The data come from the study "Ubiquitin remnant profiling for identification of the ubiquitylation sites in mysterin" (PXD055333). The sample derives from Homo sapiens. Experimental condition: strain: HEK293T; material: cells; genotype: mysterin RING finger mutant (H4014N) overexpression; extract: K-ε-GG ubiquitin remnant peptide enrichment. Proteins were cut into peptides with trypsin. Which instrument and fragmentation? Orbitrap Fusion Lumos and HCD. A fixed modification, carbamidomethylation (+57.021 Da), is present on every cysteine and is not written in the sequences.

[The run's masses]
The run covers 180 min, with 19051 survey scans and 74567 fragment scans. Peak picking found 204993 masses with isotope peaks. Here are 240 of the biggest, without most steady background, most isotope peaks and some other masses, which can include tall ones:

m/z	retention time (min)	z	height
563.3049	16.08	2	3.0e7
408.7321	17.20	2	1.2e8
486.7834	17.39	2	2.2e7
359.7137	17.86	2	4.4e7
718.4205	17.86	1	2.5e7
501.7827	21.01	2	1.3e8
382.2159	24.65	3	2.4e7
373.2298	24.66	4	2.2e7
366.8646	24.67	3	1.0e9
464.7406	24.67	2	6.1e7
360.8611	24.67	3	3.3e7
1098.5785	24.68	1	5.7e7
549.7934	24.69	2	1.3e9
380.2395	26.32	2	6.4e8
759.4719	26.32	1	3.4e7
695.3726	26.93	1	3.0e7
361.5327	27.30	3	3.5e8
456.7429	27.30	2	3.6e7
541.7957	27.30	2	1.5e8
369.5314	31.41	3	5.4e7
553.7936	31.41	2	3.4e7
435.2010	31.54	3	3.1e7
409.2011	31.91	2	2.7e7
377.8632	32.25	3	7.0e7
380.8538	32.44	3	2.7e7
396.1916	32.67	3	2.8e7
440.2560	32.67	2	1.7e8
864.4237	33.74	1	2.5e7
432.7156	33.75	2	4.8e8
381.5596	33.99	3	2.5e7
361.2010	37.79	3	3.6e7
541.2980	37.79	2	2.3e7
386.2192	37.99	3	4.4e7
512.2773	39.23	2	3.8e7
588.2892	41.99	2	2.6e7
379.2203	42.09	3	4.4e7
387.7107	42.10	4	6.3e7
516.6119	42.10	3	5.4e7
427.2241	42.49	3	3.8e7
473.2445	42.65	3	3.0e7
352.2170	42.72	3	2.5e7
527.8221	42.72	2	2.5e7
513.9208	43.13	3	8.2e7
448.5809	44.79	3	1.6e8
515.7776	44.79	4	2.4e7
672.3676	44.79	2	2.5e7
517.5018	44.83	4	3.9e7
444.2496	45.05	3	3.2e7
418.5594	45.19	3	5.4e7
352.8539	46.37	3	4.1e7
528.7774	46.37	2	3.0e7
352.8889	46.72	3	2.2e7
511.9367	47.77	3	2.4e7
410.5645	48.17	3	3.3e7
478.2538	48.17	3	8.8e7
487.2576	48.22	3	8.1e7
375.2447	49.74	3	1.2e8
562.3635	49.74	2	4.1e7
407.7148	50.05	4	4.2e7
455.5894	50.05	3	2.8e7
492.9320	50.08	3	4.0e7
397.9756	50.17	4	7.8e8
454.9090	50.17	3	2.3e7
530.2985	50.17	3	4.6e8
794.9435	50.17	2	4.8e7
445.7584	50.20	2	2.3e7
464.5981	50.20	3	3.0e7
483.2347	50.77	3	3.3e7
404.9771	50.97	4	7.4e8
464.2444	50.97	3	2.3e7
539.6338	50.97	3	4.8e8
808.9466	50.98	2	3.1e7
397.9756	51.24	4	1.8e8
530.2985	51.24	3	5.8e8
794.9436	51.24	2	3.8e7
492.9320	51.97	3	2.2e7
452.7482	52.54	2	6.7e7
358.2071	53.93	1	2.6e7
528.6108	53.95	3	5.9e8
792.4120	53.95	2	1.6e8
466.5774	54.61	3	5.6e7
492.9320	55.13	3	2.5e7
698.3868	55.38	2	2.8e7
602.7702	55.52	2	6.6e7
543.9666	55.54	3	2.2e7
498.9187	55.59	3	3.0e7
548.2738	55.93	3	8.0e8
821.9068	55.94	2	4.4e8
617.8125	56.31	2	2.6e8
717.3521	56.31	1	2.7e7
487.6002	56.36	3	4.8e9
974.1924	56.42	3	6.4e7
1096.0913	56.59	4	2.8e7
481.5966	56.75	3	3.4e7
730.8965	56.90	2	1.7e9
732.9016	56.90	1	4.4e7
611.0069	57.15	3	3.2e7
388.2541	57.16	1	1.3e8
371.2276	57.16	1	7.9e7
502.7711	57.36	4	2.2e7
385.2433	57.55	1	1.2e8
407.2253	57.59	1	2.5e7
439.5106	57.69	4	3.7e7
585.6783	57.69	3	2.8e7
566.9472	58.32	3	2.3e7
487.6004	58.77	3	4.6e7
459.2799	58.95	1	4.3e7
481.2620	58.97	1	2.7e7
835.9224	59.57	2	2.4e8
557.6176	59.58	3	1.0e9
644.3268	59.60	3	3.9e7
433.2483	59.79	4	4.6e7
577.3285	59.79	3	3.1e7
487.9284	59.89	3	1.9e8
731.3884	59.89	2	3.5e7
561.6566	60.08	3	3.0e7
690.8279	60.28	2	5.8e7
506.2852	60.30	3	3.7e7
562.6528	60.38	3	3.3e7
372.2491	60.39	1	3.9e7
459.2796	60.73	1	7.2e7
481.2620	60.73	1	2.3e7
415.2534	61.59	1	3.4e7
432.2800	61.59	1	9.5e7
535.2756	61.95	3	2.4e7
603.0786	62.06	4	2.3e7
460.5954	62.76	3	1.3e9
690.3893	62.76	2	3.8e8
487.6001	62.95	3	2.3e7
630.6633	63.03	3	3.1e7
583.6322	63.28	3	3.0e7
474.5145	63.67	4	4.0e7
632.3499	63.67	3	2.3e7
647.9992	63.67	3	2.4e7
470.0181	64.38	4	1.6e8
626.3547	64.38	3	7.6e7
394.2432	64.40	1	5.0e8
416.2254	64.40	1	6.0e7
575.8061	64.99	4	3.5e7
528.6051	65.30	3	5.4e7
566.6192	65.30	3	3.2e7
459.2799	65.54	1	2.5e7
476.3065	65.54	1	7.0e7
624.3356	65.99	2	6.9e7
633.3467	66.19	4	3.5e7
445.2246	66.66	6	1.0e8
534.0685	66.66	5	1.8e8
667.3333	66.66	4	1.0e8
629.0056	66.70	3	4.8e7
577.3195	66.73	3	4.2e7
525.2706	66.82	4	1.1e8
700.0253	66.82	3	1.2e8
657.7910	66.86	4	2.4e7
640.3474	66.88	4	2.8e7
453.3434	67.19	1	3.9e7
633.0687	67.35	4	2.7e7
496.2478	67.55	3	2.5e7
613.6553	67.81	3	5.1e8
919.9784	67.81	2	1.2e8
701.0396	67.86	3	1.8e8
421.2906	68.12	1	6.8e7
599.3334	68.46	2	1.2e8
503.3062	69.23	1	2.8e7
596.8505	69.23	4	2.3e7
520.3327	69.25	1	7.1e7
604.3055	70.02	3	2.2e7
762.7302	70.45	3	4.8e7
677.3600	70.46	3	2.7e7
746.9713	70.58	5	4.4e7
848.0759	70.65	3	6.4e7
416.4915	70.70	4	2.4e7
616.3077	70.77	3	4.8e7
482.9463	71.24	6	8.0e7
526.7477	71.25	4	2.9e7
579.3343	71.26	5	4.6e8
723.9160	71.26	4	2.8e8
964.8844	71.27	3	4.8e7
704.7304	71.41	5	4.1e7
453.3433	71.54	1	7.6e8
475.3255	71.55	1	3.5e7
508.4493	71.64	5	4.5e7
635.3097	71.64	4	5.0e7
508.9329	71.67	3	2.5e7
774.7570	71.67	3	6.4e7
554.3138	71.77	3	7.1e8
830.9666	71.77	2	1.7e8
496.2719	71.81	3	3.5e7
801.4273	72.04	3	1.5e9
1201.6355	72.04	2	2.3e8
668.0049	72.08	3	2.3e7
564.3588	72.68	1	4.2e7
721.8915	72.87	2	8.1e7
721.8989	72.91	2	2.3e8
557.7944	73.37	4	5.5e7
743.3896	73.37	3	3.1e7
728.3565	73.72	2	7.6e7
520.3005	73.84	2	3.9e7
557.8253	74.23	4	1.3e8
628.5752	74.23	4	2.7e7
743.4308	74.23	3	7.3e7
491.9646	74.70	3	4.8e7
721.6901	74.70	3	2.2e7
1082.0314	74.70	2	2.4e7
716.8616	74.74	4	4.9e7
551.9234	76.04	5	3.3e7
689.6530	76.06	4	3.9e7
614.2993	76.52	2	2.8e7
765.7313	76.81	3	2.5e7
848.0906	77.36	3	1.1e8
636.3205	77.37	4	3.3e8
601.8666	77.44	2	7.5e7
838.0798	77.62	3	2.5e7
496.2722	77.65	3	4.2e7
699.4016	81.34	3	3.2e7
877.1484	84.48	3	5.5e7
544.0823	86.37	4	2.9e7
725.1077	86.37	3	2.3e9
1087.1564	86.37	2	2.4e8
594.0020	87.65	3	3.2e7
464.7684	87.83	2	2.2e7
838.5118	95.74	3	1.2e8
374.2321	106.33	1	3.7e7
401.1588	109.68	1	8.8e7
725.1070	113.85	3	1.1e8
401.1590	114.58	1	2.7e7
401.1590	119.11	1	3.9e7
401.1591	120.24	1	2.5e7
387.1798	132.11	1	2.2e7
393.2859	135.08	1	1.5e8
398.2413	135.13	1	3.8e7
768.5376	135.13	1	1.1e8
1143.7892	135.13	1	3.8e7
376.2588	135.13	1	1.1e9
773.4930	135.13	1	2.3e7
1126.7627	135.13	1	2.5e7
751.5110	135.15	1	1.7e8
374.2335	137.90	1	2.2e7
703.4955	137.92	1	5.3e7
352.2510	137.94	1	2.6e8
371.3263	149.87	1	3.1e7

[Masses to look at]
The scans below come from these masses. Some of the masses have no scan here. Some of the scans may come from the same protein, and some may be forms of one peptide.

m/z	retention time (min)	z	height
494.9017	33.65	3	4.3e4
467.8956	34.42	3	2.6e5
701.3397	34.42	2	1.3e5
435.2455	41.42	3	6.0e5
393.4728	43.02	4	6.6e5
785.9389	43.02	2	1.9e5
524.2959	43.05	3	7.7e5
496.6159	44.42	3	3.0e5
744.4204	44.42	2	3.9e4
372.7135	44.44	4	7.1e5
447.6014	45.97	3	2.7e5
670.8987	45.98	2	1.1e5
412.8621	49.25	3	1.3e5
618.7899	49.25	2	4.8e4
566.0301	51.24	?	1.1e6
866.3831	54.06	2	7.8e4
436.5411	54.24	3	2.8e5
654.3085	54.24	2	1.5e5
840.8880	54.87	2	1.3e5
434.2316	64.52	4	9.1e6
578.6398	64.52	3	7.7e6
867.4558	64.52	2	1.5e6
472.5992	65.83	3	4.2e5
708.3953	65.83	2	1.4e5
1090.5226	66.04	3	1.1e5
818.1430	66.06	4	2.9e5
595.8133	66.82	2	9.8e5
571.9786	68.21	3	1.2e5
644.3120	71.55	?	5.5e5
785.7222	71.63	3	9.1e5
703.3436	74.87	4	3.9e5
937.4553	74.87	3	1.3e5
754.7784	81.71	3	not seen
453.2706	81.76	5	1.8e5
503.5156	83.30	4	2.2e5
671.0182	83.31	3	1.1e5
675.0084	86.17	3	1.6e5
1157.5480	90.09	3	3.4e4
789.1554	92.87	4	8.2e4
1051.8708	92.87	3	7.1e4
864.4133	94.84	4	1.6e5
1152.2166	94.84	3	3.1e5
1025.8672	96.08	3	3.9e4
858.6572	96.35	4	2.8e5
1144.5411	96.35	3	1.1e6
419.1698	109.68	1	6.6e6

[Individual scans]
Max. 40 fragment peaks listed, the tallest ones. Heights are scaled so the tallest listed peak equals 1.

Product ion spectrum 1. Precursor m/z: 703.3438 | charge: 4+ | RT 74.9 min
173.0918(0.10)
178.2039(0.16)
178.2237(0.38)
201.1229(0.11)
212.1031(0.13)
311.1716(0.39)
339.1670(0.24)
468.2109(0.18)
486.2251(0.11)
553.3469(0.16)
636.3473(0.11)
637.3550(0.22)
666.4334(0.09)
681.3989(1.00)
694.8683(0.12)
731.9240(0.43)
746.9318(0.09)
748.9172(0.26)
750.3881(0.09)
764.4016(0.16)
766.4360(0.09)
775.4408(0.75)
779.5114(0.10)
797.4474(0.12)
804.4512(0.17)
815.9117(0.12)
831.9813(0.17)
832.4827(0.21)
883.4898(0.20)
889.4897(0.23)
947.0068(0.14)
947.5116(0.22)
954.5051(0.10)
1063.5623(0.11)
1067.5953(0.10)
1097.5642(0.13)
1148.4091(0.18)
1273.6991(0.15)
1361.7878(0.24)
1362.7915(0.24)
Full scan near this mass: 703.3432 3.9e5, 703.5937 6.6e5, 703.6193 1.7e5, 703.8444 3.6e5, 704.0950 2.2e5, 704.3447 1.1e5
Labelled peaks:
a2: 173.0918
int LS: 201.1229
int PN: 212.1031
b4-H2O: 339.1670
b5-H2O: 468.2109
b5: 486.2251
y5: 553.3469
y6: 666.4334
y11++: 681.3989
y12++: 731.9240
y13-H2O++: 766.4360
y13++: 775.4408
y7: 779.5114
y14++: 831.9813
y14++ M+1: 832.4827
y15++: 889.4897
y16++: 947.0068
y16++ M+1: 947.5116
y19++: 1097.5642
b11: 1148.4091
y11: 1361.7878
y11 M+1: 1362.7915
Match: EAGVEMGDEDDLSTPNEK(+114.04)LLGHLVK
P(correct): 0.90
Alternative assignments: none found

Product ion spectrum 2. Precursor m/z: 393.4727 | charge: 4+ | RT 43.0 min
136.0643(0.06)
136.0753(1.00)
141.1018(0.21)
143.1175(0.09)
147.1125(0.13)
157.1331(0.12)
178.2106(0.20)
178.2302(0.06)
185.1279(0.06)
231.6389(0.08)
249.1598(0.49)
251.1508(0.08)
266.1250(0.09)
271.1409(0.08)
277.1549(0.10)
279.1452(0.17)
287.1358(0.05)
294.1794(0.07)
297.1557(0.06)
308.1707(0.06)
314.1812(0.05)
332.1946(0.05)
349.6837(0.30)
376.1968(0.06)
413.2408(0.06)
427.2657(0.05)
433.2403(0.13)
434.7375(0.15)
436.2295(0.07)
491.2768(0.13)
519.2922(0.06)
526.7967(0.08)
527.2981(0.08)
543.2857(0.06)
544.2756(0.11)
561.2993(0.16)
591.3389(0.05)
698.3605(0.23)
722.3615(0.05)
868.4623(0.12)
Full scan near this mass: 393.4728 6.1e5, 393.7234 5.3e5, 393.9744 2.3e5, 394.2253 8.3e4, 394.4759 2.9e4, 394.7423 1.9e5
Labelled peaks:
Imm-Y: 136.0753
y1: 147.1125
int AL-CO: 157.1331
int AL: 185.1279
a2: 249.1598
int IH: 251.1508
int HQ: 266.1250
b2: 277.1549
int QTG: 287.1358
int GIH: 308.1707
y3-H2O: 314.1812
y3: 332.1946
y6++: 349.6837
int LK(+114.04)A: 427.2657
y4: 433.2403
y8++: 434.7375
int GIHQ: 436.2295
y9++: 491.2768
b3: 519.2922
y10++: 526.7967
y10++ M+1: 527.2981
y5-H2O: 543.2857
y5-NH3: 544.2756
y5: 561.2993
y6: 698.3605
y8: 868.4623
Match: YLK(+114.04)ALGIHQTGQK
P(correct): 0.99
Alternative assignments: none found

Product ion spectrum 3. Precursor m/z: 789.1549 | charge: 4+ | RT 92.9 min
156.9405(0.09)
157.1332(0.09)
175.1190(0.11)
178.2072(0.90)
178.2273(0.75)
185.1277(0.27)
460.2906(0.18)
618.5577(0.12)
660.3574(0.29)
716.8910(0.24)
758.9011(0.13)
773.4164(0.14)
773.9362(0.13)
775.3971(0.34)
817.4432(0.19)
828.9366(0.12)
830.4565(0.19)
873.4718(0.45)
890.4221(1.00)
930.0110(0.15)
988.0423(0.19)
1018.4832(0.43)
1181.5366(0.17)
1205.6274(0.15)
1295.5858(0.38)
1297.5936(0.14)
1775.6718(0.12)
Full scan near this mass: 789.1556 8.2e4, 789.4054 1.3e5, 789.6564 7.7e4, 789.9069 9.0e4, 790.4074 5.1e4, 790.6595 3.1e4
Labelled peaks:
a2: 157.1332
y1: 175.1190
b2: 185.1277
y4: 460.2906
y6: 660.3574
y7: 775.3971
b15++: 873.4718
y8: 890.4221
b16++: 930.0110
y9: 1018.4832
y10: 1181.5366
y11: 1295.5858
Match: LAEPSQMLK(+114.04)HAVVNLINYQDDAELATR
P(correct): 0.90
Alternative assignments: none found

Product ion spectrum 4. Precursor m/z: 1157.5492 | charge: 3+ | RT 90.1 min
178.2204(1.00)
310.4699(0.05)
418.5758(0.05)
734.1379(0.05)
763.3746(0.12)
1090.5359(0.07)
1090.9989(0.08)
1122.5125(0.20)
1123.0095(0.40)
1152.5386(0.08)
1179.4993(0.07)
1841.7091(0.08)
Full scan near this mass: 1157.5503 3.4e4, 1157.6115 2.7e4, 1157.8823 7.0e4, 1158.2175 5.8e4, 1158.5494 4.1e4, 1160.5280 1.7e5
Labelled peaks:
y7: 763.3746
y18++: 1122.5125
y18++ M+1: 1123.0095
y9: 1152.5386
Match: LMDLDVEQLGIPEQEYSCVVK(+114.04)M(+15.99)PSGEFAR
P(correct): 0.60
Alternative assignments: none found

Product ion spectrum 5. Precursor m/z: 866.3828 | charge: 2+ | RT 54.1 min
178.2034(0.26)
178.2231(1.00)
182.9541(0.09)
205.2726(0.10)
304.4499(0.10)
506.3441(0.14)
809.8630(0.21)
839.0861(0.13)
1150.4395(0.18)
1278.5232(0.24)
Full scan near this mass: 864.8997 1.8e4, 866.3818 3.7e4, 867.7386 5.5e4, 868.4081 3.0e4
Labelled peaks:
y10: 1278.5232
Match: NPK(+114.04)QSNSYDMFMR
P(correct): 0.60
Alternative assignments: none found

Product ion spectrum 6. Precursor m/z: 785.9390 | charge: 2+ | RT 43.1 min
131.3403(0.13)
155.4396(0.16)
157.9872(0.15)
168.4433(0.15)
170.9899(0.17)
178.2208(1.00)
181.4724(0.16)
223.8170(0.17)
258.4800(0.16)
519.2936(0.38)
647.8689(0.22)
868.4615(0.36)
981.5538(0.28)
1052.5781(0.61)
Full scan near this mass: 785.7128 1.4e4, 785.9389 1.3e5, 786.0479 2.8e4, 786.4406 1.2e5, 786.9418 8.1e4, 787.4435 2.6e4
Labelled peaks:
b3: 519.2936
y11++: 647.8689
y8: 868.4615
y9: 981.5538
y10: 1052.5781
Match: YLK(+114.04)ALGIHQTGQK
P(correct): 0.90
Alternative assignments: none found

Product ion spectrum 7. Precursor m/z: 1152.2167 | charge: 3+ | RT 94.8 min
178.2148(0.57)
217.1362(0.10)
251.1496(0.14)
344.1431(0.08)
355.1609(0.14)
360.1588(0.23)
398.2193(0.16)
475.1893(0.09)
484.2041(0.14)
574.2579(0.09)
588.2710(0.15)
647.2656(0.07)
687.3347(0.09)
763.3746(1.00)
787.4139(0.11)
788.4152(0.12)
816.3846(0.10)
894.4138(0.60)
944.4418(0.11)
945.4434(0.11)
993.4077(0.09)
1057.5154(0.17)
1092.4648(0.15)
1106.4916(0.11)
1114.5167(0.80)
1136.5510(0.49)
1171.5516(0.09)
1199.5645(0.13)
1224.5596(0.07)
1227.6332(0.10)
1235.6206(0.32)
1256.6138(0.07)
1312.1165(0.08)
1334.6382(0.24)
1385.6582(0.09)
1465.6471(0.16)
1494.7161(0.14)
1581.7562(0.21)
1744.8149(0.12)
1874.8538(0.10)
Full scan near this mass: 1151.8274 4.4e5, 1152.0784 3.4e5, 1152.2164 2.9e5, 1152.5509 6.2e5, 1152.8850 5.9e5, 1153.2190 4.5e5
Labelled peaks:
a2: 217.1362
int DLD: 344.1431
int PEQ: 355.1609
b3: 360.1588
int MDLD: 475.1893
int PEQE: 484.2041
b5: 588.2710
int PEQEY: 647.2656
b6: 687.3347
y7: 763.3746
b7: 816.3846
y8: 894.4138
b8: 944.4418
b8 M+1: 945.4434
b9: 1057.5154
y18++: 1114.5167
y9: 1136.5510
y20++: 1199.5645
b11: 1227.6332
y10: 1235.6206
y12: 1494.7161
y14: 1744.8149
Match: LMDLDVEQLGIPEQEYSCVVK(+114.04)MPSGEFAR
P(correct): 0.99
Alternative assignments: none found

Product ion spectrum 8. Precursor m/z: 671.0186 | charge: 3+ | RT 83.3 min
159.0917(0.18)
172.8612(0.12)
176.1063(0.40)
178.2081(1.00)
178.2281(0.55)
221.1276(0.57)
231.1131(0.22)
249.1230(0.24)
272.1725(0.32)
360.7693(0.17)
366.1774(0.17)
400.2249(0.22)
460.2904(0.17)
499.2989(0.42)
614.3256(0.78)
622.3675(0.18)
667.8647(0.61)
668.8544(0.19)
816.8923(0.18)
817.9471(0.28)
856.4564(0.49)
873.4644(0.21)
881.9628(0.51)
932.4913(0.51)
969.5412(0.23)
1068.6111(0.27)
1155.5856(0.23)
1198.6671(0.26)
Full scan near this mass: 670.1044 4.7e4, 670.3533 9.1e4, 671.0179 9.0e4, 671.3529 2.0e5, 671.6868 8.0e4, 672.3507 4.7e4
Labelled peaks:
Imm-W: 159.0917
a2: 221.1276
b2-H2O: 231.1131
b2: 249.1230
y2: 272.1725
int HEV: 366.1774
y3: 400.2249
y4: 499.2989
y5: 614.3256
y10++: 667.8647
y6: 856.4564
y13-NH3++: 873.4644
y13++: 881.9628
y14++: 932.4913
y7: 969.5412
y8: 1068.6111
b9: 1155.5856
Match: FTEWLHEVLK(+114.04)DVQPR
P(correct): 0.99
Alternative assignments: none found

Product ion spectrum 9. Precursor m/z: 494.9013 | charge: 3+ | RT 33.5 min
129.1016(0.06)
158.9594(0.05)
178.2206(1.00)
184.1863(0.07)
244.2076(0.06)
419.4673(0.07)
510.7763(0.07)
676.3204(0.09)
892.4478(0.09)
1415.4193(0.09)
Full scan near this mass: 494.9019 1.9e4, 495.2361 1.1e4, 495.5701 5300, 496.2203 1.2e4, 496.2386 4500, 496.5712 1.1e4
Labelled peaks:
y1-H2O: 129.1016
y7++: 510.7763
y10++: 676.3204
y6: 892.4478
Match: MSEDKPQDYK(+114.04)K
P(correct): 0.85
Alternative assignments: none found

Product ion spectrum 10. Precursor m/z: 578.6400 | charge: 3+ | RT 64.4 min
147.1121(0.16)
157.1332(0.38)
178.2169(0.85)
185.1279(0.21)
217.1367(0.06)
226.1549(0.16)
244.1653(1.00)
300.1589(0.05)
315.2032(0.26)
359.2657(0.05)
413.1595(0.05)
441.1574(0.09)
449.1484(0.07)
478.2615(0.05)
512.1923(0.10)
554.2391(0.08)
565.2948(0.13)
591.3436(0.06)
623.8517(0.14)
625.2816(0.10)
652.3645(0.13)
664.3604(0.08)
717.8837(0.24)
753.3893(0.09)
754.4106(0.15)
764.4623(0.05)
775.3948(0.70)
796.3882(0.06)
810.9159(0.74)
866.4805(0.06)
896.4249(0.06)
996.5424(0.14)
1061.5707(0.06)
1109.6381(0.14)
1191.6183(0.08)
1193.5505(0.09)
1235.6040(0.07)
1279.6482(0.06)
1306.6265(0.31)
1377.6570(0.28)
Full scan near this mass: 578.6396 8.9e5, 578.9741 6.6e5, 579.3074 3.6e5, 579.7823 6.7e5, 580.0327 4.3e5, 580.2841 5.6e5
Labelled peaks:
y1: 147.1121
a2: 157.1332
b2: 185.1279
y2-H2O: 226.1549
y2: 244.1653
b3: 300.1589
y3: 315.2032
int DMGH: 441.1574
y5: 591.3436
y9++: 623.8517
b6: 625.2816
y10++: 652.3645
y11++: 717.8837
y6: 754.4106
y12++: 775.3948
y13++: 810.9159
y7: 996.5424
y8: 1109.6381
b10: 1306.6265
Match: IADMGHLK(+114.04)YYLAPK
P(correct): 0.99
Alternative assignments: none found

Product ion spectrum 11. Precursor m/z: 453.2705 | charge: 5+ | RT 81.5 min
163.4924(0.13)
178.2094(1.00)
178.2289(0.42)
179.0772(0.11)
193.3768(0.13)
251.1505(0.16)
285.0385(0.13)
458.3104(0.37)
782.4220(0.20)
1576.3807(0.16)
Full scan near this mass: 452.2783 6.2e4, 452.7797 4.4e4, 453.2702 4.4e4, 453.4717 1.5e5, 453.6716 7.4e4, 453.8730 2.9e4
Labelled peaks:
y4: 458.3104
b7: 782.4220
Match: LLHPPSHWPLIK(+114.04)ATVGLIR
P(correct): 0.60
Alternative assignments: none found

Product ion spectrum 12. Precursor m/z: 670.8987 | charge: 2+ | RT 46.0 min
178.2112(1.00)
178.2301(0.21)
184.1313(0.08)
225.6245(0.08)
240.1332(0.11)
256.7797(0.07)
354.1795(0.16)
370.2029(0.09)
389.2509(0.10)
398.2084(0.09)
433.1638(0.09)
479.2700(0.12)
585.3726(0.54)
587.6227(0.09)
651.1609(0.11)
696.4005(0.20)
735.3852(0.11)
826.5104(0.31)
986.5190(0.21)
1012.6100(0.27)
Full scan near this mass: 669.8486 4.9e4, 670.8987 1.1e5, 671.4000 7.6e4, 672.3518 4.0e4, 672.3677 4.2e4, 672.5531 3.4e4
Labelled peaks:
b3-H2O: 240.1332
y2: 389.2509
b5-H2O: 398.2084
y4: 585.3726
y5-NH3: 696.4005
y6: 826.5104
y8: 1012.6100
Match: VGTASVLQPVK(+114.04)K
P(correct): 0.85
Alternative assignments: none found

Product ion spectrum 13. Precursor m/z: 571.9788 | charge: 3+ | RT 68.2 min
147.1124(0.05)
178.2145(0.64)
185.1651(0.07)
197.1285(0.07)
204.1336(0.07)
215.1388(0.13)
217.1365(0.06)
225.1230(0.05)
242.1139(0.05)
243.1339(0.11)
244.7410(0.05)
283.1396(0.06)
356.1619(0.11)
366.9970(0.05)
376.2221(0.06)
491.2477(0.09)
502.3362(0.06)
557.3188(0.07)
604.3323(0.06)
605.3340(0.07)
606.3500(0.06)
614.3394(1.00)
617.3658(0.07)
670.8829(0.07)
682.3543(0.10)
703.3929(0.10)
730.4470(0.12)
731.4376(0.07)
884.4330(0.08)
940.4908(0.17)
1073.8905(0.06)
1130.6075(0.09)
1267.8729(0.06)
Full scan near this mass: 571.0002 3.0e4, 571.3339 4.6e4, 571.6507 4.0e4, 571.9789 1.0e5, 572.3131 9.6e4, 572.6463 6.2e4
Labelled peaks:
y1: 147.1124
y2: 204.1336
a2: 215.1388
b2-H2O: 225.1230
b2: 243.1339
int PGGA: 283.1396
b3-H2O: 356.1619
y4: 376.2221
y5: 491.2477
y6: 604.3323
y12-H2O++: 605.3340
y12++: 614.3394
y13++: 670.8829
y7: 703.3929
y11: 1130.6075
Match: ELMIPGGAK(+114.04)VIDATGK
P(correct): 0.99
Alternative assignments: none found

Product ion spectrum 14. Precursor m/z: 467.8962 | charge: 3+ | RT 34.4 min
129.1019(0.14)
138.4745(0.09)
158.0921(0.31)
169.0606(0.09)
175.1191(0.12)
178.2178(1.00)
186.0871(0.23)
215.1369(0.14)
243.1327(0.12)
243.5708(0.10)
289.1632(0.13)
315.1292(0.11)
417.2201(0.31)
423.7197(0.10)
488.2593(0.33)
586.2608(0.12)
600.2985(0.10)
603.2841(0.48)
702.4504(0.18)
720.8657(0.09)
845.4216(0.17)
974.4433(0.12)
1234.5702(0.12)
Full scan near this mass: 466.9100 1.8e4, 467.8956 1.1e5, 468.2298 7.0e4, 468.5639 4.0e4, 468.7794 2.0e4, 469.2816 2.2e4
Labelled peaks:
a2: 158.0921
b2-NH3: 169.0606
y1: 175.1191
b2: 186.0871
int EL-CO: 215.1369
int EL: 243.1327
y2: 289.1632
b3: 315.1292
y3: 417.2201
y4: 488.2593
y5-NH3: 586.2608
int LEK(+114.04)D: 600.2985
y5: 603.2841
y6: 845.4216
Match: NAELEK(+114.04)DAQNR
P(correct): 0.99
Alternative assignments: none found

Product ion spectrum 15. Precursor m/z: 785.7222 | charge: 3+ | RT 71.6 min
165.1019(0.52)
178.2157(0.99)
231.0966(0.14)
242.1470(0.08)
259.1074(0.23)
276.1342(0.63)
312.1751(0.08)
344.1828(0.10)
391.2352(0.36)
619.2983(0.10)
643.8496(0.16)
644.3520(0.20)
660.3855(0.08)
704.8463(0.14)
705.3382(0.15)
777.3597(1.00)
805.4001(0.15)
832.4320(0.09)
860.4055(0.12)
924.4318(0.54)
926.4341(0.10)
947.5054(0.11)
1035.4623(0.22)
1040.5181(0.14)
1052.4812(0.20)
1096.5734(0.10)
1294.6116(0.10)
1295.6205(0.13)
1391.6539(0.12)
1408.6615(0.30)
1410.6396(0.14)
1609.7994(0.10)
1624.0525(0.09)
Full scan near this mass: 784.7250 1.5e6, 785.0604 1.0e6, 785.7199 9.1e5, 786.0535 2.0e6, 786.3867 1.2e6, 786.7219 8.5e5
Labelled peaks:
int TE: 231.0966
b2-NH3: 259.1074
b2: 276.1342
int TEI: 344.1828
y3: 391.2352
b5: 619.2983
y10++: 704.8463
y6: 777.3597
y13-NH3++: 860.4055
y7: 924.4318
y8-NH3: 1035.4623
y16++: 1040.5181
y8: 1052.4812
y9: 1294.6116
y9 M+1: 1295.6205
y10-NH3: 1391.6539
y10: 1408.6615
Match: FQTEIQTVNK(+114.04)QFPCEPFK
P(correct): 0.90
Alternative assignments: none found

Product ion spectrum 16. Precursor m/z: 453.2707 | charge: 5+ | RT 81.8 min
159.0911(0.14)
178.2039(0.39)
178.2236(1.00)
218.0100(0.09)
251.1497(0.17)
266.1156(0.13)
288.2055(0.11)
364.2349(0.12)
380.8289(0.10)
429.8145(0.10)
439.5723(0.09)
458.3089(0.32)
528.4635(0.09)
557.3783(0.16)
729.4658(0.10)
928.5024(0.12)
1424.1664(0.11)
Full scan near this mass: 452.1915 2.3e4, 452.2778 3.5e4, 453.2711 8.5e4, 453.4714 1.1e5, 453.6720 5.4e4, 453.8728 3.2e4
Labelled peaks:
Imm-W: 159.0911
y2: 288.2055
b3: 364.2349
y4: 458.3089
y5: 557.3783
y7: 729.4658
Match: LLHPPSHWPLIK(+114.04)ATVGLIR
P(correct): 0.90
Alternative assignments: none found

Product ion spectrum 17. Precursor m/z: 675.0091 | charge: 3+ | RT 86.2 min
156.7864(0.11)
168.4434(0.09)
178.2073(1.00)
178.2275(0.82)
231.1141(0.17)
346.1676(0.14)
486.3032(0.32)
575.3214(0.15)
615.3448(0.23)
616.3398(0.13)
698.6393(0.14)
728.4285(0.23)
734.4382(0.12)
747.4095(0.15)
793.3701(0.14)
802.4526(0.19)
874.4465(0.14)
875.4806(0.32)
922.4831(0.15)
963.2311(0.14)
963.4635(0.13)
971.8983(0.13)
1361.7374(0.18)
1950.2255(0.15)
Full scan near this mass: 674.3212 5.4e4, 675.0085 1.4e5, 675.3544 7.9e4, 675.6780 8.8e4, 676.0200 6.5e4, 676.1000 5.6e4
Labelled peaks:
y4: 486.3032
y5: 615.3448
y6: 728.4285
y13++: 874.4465
Match: QFPCEPFK(+114.04)FLEPTLR
P(correct): 0.90
Alternative assignments: none found

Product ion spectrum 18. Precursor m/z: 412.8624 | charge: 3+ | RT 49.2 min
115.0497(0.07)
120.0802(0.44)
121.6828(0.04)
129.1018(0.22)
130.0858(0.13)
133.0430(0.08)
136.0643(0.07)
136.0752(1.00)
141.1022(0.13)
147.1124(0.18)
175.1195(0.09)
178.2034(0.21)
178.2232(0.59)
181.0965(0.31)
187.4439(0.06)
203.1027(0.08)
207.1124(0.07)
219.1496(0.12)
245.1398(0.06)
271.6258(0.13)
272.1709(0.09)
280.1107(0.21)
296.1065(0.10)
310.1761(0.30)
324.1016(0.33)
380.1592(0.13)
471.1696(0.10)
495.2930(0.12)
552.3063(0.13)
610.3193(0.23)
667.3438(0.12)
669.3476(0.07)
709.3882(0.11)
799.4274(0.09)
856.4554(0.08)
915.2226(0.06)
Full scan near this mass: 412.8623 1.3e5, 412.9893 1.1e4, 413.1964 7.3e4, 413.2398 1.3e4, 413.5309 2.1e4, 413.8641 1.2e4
Labelled peaks:
Imm-F: 120.0802
y1-H2O: 129.1018
y1-NH3: 130.0858
Imm-C(cam): 133.0430
Imm-Y: 136.0752
y1: 147.1124
a2: 296.1065
y2: 310.1761
b2: 324.1016
b3: 471.1696
y3: 552.3063
y4: 667.3438
Match: YCFVDK(+114.04)YK
P(correct): 0.99
Alternative assignments: none found

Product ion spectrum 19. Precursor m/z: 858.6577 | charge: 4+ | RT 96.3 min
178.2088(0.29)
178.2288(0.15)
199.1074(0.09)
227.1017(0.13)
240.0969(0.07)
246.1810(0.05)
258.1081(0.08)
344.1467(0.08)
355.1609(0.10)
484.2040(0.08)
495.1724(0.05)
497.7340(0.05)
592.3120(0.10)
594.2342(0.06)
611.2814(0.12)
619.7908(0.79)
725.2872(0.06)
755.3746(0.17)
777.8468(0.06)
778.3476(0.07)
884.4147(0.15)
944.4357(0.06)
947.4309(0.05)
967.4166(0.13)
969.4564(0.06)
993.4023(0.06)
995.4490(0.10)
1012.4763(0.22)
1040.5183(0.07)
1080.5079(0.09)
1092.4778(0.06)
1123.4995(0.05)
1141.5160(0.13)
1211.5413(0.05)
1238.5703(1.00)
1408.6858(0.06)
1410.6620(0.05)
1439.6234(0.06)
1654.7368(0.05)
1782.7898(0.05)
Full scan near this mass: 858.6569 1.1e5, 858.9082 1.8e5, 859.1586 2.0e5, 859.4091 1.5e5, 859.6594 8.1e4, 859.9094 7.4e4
Labelled peaks:
int PE-CO: 199.1074
int PE: 227.1017
int EQ-H2O: 240.0969
y2: 246.1810
int EQ: 258.1081
int DLD: 344.1467
int PEQ: 355.1609
int PEQE: 484.2040
int SDYE: 495.1724
y8-H2O++: 497.7340
y5: 592.3120
b5: 594.2342
y10-NH3++: 611.2814
y10++: 619.7908
b6: 725.2872
y6: 755.3746
b12++: 777.8468
b12++ M+1: 778.3476
y7: 884.4147
b7: 967.4166
y8-NH3: 995.4490
y8: 1012.4763
b8: 1080.5079
y9-H2O: 1123.4995
y9: 1141.5160
b9: 1211.5413
y10: 1238.5703
y12: 1408.6858
b14: 1782.7898
Match: VSDYEMK(+114.04)LMDLDVEQLGIPEQEYSCVVK
P(correct): 0.99
Alternative assignments: none found

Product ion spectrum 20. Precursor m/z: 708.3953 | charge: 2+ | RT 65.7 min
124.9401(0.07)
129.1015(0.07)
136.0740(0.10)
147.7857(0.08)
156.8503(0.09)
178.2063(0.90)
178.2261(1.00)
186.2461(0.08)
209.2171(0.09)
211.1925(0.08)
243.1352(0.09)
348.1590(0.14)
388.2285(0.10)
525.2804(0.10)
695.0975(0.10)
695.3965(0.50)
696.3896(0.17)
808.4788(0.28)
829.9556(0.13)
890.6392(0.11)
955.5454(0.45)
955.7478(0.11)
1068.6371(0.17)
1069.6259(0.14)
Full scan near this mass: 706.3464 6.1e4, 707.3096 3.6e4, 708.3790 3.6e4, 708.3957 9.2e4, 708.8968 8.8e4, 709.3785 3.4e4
Labelled peaks:
b3: 348.1590
y3: 388.2285
y4: 525.2804
y6: 695.3965
y7: 808.4788
y8: 955.5454
y9: 1068.6371
Match: VTM(+15.99)LFLGLHNVR
P(correct): 0.99
Alternative assignments: none found

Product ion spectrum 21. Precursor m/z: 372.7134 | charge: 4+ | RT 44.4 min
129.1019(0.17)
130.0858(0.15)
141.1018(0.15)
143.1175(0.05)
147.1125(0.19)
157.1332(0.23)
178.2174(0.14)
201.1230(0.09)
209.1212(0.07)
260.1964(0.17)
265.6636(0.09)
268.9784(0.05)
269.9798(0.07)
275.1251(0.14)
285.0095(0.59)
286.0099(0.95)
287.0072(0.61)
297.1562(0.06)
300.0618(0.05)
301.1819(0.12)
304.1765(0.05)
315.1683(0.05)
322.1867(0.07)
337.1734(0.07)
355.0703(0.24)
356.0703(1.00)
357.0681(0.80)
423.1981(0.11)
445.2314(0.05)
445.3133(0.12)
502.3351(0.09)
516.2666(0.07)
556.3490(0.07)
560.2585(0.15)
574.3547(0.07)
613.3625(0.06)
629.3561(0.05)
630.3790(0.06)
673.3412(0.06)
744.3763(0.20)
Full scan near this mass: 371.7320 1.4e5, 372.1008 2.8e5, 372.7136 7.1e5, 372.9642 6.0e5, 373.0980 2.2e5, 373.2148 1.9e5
Labelled peaks:
y1-H2O: 129.1019
y1-NH3: 130.0858
y1: 147.1125
a2: 157.1332
y2: 260.1964
b3-H2O: 304.1765
b3: 322.1867
y3: 502.3351
b5: 516.2666
y4-H2O: 613.3625
b6: 629.3561
b7: 744.3763
Match: ALHHGIDLEK(+114.04)IK
P(correct): 0.99
Alternative assignments: none found

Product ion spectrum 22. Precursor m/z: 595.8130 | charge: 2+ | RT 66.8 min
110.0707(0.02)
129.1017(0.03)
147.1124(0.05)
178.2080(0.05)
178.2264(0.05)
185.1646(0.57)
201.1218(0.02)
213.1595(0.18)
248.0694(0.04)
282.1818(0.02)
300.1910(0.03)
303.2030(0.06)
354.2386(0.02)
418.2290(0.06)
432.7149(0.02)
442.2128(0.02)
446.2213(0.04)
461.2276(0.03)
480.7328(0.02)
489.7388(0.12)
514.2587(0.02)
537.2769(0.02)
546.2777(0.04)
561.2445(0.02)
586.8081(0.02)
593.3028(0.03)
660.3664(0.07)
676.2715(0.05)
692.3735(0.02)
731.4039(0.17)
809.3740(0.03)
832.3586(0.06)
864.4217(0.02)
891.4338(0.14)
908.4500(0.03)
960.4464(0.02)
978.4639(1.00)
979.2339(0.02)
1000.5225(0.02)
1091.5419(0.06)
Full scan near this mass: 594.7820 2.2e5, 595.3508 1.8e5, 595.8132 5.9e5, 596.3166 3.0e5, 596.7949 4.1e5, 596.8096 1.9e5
Labelled peaks:
y1-H2O: 129.1017
y1: 147.1124
a2: 185.1646
int IS: 201.1218
b2: 213.1595
int SC: 248.0694
b3-H2O: 282.1818
b3: 300.1910
y3: 303.2030
y4: 418.2290
b4-H2O: 442.2128
y7++: 446.2213
y8-H2O++: 480.7328
y8++: 489.7388
int K(+114.04)DGV: 514.2587
y9-H2O++: 537.2769
y9++: 546.2777
int SCAK(+114.04): 561.2445
prec-H2O++: 586.8081
y5: 660.3664
y6: 731.4039
y7: 891.4338
y8-H2O: 960.4464
y8: 978.4639
y9: 1091.5419
Match: VISCAK(+114.04)DGVK
P(correct): 0.99
Alternative assignments: none found

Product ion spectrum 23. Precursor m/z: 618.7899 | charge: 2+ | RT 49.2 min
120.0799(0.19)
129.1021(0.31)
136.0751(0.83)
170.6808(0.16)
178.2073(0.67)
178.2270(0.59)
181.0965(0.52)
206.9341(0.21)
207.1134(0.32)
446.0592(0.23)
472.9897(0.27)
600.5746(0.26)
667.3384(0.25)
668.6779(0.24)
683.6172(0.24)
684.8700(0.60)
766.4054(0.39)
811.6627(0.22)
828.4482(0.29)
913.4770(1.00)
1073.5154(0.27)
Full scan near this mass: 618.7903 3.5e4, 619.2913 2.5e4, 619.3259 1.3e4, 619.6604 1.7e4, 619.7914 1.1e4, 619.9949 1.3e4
Labelled peaks:
Imm-F: 120.0799
y1-H2O: 129.1021
Imm-Y: 136.0751
y4: 667.3384
y5: 766.4054
y6: 913.4770
y7: 1073.5154
Match: YCFVDK(+114.04)YK
P(correct): 0.95
Alternative assignments: none found

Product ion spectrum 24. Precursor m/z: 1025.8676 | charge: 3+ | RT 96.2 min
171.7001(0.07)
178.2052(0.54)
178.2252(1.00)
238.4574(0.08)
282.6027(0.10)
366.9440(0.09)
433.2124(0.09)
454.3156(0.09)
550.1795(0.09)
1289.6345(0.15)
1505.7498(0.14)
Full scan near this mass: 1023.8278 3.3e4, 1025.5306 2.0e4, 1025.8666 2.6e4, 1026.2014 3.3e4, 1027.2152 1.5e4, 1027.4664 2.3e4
Labelled peaks:
b4: 433.2124
y12: 1289.6345
y14: 1505.7498
Match: GFVEIQTPK(+114.04)IISAASEGGANVFTVSYFK isolated at M+1
P(correct): 0.60
Alternative assignments: none found

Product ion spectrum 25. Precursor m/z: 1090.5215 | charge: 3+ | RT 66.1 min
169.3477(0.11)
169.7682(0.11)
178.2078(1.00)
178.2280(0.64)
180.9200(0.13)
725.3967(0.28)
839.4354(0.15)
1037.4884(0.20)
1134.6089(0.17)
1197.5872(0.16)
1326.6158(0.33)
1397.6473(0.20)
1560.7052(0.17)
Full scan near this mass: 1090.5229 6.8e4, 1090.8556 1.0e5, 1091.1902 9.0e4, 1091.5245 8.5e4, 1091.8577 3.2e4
Labelled peaks:
y6: 725.3967
y7: 839.4354
y10: 1197.5872
y11: 1326.6158
y12: 1397.6473
y13: 1560.7052
Match: ALGIHQTGQK(+114.04)VTDDMYAEQTENPENPLR
P(correct): 0.60
Alternative assignments: none found

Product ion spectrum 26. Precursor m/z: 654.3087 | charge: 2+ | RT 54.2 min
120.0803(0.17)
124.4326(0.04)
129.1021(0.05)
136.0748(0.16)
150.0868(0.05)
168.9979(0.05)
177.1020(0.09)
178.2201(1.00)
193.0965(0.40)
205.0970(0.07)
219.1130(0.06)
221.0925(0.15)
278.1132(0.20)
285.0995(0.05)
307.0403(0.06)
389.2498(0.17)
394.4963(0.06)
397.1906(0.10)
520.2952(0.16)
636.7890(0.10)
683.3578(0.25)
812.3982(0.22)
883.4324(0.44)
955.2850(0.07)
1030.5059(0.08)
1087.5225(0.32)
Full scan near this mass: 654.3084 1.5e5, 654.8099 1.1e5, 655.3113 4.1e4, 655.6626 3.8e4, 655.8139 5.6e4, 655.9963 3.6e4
Labelled peaks:
Imm-F: 120.0803
y1-H2O: 129.1021
Imm-Y: 136.0748
int GF-CO: 177.1020
a2: 193.0965
int GF: 205.0970
int FA: 219.1130
b2: 221.0925
b3: 278.1132
y2: 389.2498
y3: 520.2952
y4: 683.3578
y5: 812.3982
y6: 883.4324
y7: 1030.5059
y8: 1087.5225
Match: GYGFAEYMK(+114.04)K
P(correct): 0.95
Alternative assignments: none found

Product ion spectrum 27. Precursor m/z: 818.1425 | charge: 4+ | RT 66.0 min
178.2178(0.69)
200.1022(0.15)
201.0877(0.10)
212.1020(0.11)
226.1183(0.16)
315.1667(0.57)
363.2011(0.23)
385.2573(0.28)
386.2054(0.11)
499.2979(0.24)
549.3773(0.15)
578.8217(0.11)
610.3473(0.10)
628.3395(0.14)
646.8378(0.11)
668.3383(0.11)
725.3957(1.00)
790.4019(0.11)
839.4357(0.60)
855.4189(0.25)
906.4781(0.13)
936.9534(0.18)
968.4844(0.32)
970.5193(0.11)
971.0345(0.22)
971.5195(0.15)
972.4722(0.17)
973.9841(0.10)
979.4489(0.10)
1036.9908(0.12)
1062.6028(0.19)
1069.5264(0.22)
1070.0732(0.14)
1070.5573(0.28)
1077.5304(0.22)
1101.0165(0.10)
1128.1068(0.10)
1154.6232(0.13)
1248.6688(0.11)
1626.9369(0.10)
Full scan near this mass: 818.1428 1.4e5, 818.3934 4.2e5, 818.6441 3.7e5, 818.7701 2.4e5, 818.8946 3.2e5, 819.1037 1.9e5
Labelled peaks:
int AE: 201.0877
int NP: 212.1020
y6++: 363.2011
y3: 385.2573
y4: 499.2979
y5: 628.3395
y6: 725.3957
y7: 839.4357
b15++: 855.4189
b9: 906.4781
b16++: 936.9534
y8: 968.4844
b17++: 972.4722
b18++: 1036.9908
y9: 1069.5264
b19++: 1101.0165
Match: ALGIHQTGQK(+114.04)VTDDMYAEQTENPENPLR
P(correct): 0.90
Alternative assignments: none found

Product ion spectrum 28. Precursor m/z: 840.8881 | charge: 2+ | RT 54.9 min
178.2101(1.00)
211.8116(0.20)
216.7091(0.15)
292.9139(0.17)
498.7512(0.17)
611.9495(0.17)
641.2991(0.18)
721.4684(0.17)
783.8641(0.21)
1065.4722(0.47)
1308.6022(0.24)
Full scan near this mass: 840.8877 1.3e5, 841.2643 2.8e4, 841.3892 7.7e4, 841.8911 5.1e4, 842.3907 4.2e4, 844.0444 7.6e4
Labelled peaks:
y5: 641.2991
y9: 1065.4722
Match: TGQSK(+114.04)GYGFAEYMK
P(correct): 0.60
Alternative assignments: none found

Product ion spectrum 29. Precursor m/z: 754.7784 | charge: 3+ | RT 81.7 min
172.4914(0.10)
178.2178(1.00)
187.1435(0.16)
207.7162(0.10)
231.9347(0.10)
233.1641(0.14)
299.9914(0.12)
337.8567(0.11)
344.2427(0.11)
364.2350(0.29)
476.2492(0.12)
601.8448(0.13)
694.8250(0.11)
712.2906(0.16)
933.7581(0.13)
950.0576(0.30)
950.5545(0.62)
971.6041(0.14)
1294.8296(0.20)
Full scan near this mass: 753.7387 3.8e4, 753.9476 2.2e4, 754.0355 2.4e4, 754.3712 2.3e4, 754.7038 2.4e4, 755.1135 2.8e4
Labelled peaks:
b3: 364.2350
y16++: 950.0576
y16++ M+1: 950.5545
y8: 971.6041
y11: 1294.8296
Match: LLHPPSHWPLIK(+114.04)ATVGLIR
P(correct): 0.60
Alternative assignments: none found

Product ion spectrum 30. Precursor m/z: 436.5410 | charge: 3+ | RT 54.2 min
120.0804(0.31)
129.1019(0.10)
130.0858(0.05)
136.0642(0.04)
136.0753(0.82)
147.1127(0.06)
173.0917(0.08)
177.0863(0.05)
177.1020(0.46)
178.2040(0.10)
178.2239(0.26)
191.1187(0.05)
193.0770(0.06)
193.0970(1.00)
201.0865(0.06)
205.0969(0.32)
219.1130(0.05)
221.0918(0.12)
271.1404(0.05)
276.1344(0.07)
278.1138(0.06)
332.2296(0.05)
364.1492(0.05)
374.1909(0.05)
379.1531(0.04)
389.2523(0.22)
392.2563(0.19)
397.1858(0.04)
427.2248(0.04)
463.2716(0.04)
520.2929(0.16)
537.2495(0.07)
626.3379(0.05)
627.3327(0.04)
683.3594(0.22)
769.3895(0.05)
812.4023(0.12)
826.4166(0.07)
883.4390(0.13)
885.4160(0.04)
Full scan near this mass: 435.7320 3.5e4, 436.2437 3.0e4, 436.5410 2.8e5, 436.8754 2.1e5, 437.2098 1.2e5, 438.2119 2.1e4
The same neutral mass as scan 26, in a different charge state and at about the same time. The peaks in common include that scan's b2, b3, y2, y3, y4, y5 and y6.
Labelled peaks:
Imm-F: 120.0804
y1-H2O: 129.1019
y1-NH3: 130.0858
Imm-Y: 136.0753
y1: 147.1127
int AE-CO: 173.0917
int GF-CO: 177.1020
int FA-CO: 191.1187
a2: 193.0970
int AE: 201.0865
int GF: 205.0969
int FA: 219.1130
b2: 221.0918
int GFA: 276.1344
b3: 278.1138
int AEY: 364.1492
y2: 389.2523
y3: 520.2929
int YMK(+114.04): 537.2495
y4: 683.3594
y5: 812.4023
y6: 883.4390
Match: GYGFAEYMK(+114.04)K
P(correct): 0.99
Alternative assignments: none found

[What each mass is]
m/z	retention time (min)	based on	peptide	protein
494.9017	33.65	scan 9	MSEDKPQDYK(+114.04)K	CTNNB1
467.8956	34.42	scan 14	NAELEK(+114.04)DAQNR	QRICH1
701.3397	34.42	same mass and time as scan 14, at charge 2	NAELEK(+114.04)DAQNR	QRICH1
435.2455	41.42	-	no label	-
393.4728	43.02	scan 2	YLK(+114.04)ALGIHQTGQK	QRICH1
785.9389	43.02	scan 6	YLK(+114.04)ALGIHQTGQK	QRICH1
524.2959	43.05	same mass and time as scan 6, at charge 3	YLK(+114.04)ALGIHQTGQK	QRICH1
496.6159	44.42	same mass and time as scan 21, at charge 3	ALHHGIDLEK(+114.04)IK	DARS1
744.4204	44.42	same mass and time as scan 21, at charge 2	ALHHGIDLEK(+114.04)IK	DARS1
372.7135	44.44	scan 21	ALHHGIDLEK(+114.04)IK	DARS1
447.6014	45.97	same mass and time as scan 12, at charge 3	VGTASVLQPVK(+114.04)K	QRICH1
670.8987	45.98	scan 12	VGTASVLQPVK(+114.04)K	QRICH1
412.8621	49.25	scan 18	YCFVDK(+114.04)YK	RAVER1 (or a close relative)
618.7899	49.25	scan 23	YCFVDK(+114.04)YK	RAVER1 (or a close relative)
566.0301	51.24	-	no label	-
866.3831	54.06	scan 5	NPK(+114.04)QSNSYDMFMR (uncertain)	DARS1, if the peptide is right
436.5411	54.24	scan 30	GYGFAEYMK(+114.04)K	RAVER1 (or a close relative)
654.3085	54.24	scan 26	GYGFAEYMK(+114.04)K	RAVER1 (or a close relative)
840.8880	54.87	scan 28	TGQSK(+114.04)GYGFAEYMK (uncertain)	RAVER1 (or a close relative), if the peptide is right
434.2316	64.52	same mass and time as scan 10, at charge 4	IADMGHLK(+114.04)YYLAPK	PCNA
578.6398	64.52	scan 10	IADMGHLK(+114.04)YYLAPK	PCNA
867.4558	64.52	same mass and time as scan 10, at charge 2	IADMGHLK(+114.04)YYLAPK	PCNA
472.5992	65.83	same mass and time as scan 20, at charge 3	VTM(+15.99)LFLGLHNVR	DARS1
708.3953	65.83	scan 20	VTM(+15.99)LFLGLHNVR	DARS1
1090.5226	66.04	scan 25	ALGIHQTGQK(+114.04)VTDDMYAEQTENPENPLR (uncertain)	QRICH1, if the peptide is right
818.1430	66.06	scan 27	ALGIHQTGQK(+114.04)VTDDMYAEQTENPENPLR	QRICH1
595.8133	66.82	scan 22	VISCAK(+114.04)DGVK	PCNA
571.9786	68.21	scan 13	ELMIPGGAK(+114.04)VIDATGK	DPYSL5
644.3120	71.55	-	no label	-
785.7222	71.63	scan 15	FQTEIQTVNK(+114.04)QFPCEPFK	DARS1
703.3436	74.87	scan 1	EAGVEMGDEDDLSTPNEK(+114.04)LLGHLVK	DARS1
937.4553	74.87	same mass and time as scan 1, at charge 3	EAGVEMGDEDDLSTPNEK(+114.04)LLGHLVK	DARS1
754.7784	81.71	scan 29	LLHPPSHWPLIK(+114.04)ATVGLIR (uncertain)	CTNNB1, if the peptide is right
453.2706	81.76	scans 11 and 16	LLHPPSHWPLIK(+114.04)ATVGLIR	CTNNB1
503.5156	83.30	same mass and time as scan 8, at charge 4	FTEWLHEVLK(+114.04)DVQPR	QRICH1
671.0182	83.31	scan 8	FTEWLHEVLK(+114.04)DVQPR	QRICH1
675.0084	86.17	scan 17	QFPCEPFK(+114.04)FLEPTLR	DARS1
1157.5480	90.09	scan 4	LMDLDVEQLGIPEQEYSCVVK(+114.04)M(+15.99)PSGEFAR (uncertain)	PCNA, if the peptide is right
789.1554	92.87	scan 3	LAEPSQMLK(+114.04)HAVVNLINYQDDAELATR	CTNNB1
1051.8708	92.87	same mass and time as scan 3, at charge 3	LAEPSQMLK(+114.04)HAVVNLINYQDDAELATR	CTNNB1
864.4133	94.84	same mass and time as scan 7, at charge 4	LMDLDVEQLGIPEQEYSCVVK(+114.04)MPSGEFAR	PCNA
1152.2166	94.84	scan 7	LMDLDVEQLGIPEQEYSCVVK(+114.04)MPSGEFAR	PCNA
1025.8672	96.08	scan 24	GFVEIQTPK(+114.04)IISAASEGGANVFTVSYFK isolated at M+1 (uncertain)	DARS1, if the peptide is right
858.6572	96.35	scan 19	VSDYEMK(+114.04)LMDLDVEQLGIPEQEYSCVVK	PCNA
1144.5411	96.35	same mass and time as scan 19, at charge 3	VSDYEMK(+114.04)LMDLDVEQLGIPEQEYSCVVK	PCNA
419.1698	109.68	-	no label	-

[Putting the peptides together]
- Scans 1, 15, 17, 20 and 21: 5 peptides of Aspartate--tRNA ligase, cytoplasmic (DARS1, P14868). These scans cover residues 321-345, 357-381, 442-453 and 476-487 of its 501 residues. Scans 5 and 24 may belong here too.
- Scans 2, 6, 8, 12, 14 and 27: 5 peptides of Transcriptional regulator QRICH1 (QRICH1, Q2TAL8). These scans cover residues 236-247, 490-500, 577-591 and 670-700 of its 776 residues. Scan 25 may belong here too.
- Scans 3, 9 and 16: 3 peptides of Catenin beta-1 (CTNNB1, P35222). These scans cover residues 125-151, 497-515 and 662-672 of its 781 residues. Scans 11 and 29 may belong here too.
- Scans 7, 10, 19 and 22: 4 peptides of Proliferating cell nuclear antigen (PCNA, P12004). These scans cover residues 111-146, 159-168 and 241-254 of its 261 residues. Scan 4 may belong here too.
- Scans 18, 23, 26 and 30: 2 peptides of Isoform 2 of Ribonucleoprotein PTB-binding 1 (RAVER1, Q8IY67-2). These scans cover residues 86-93 and 174-183 of its 739 residues. Each could also come from a close relative. Scan 28 may belong here too.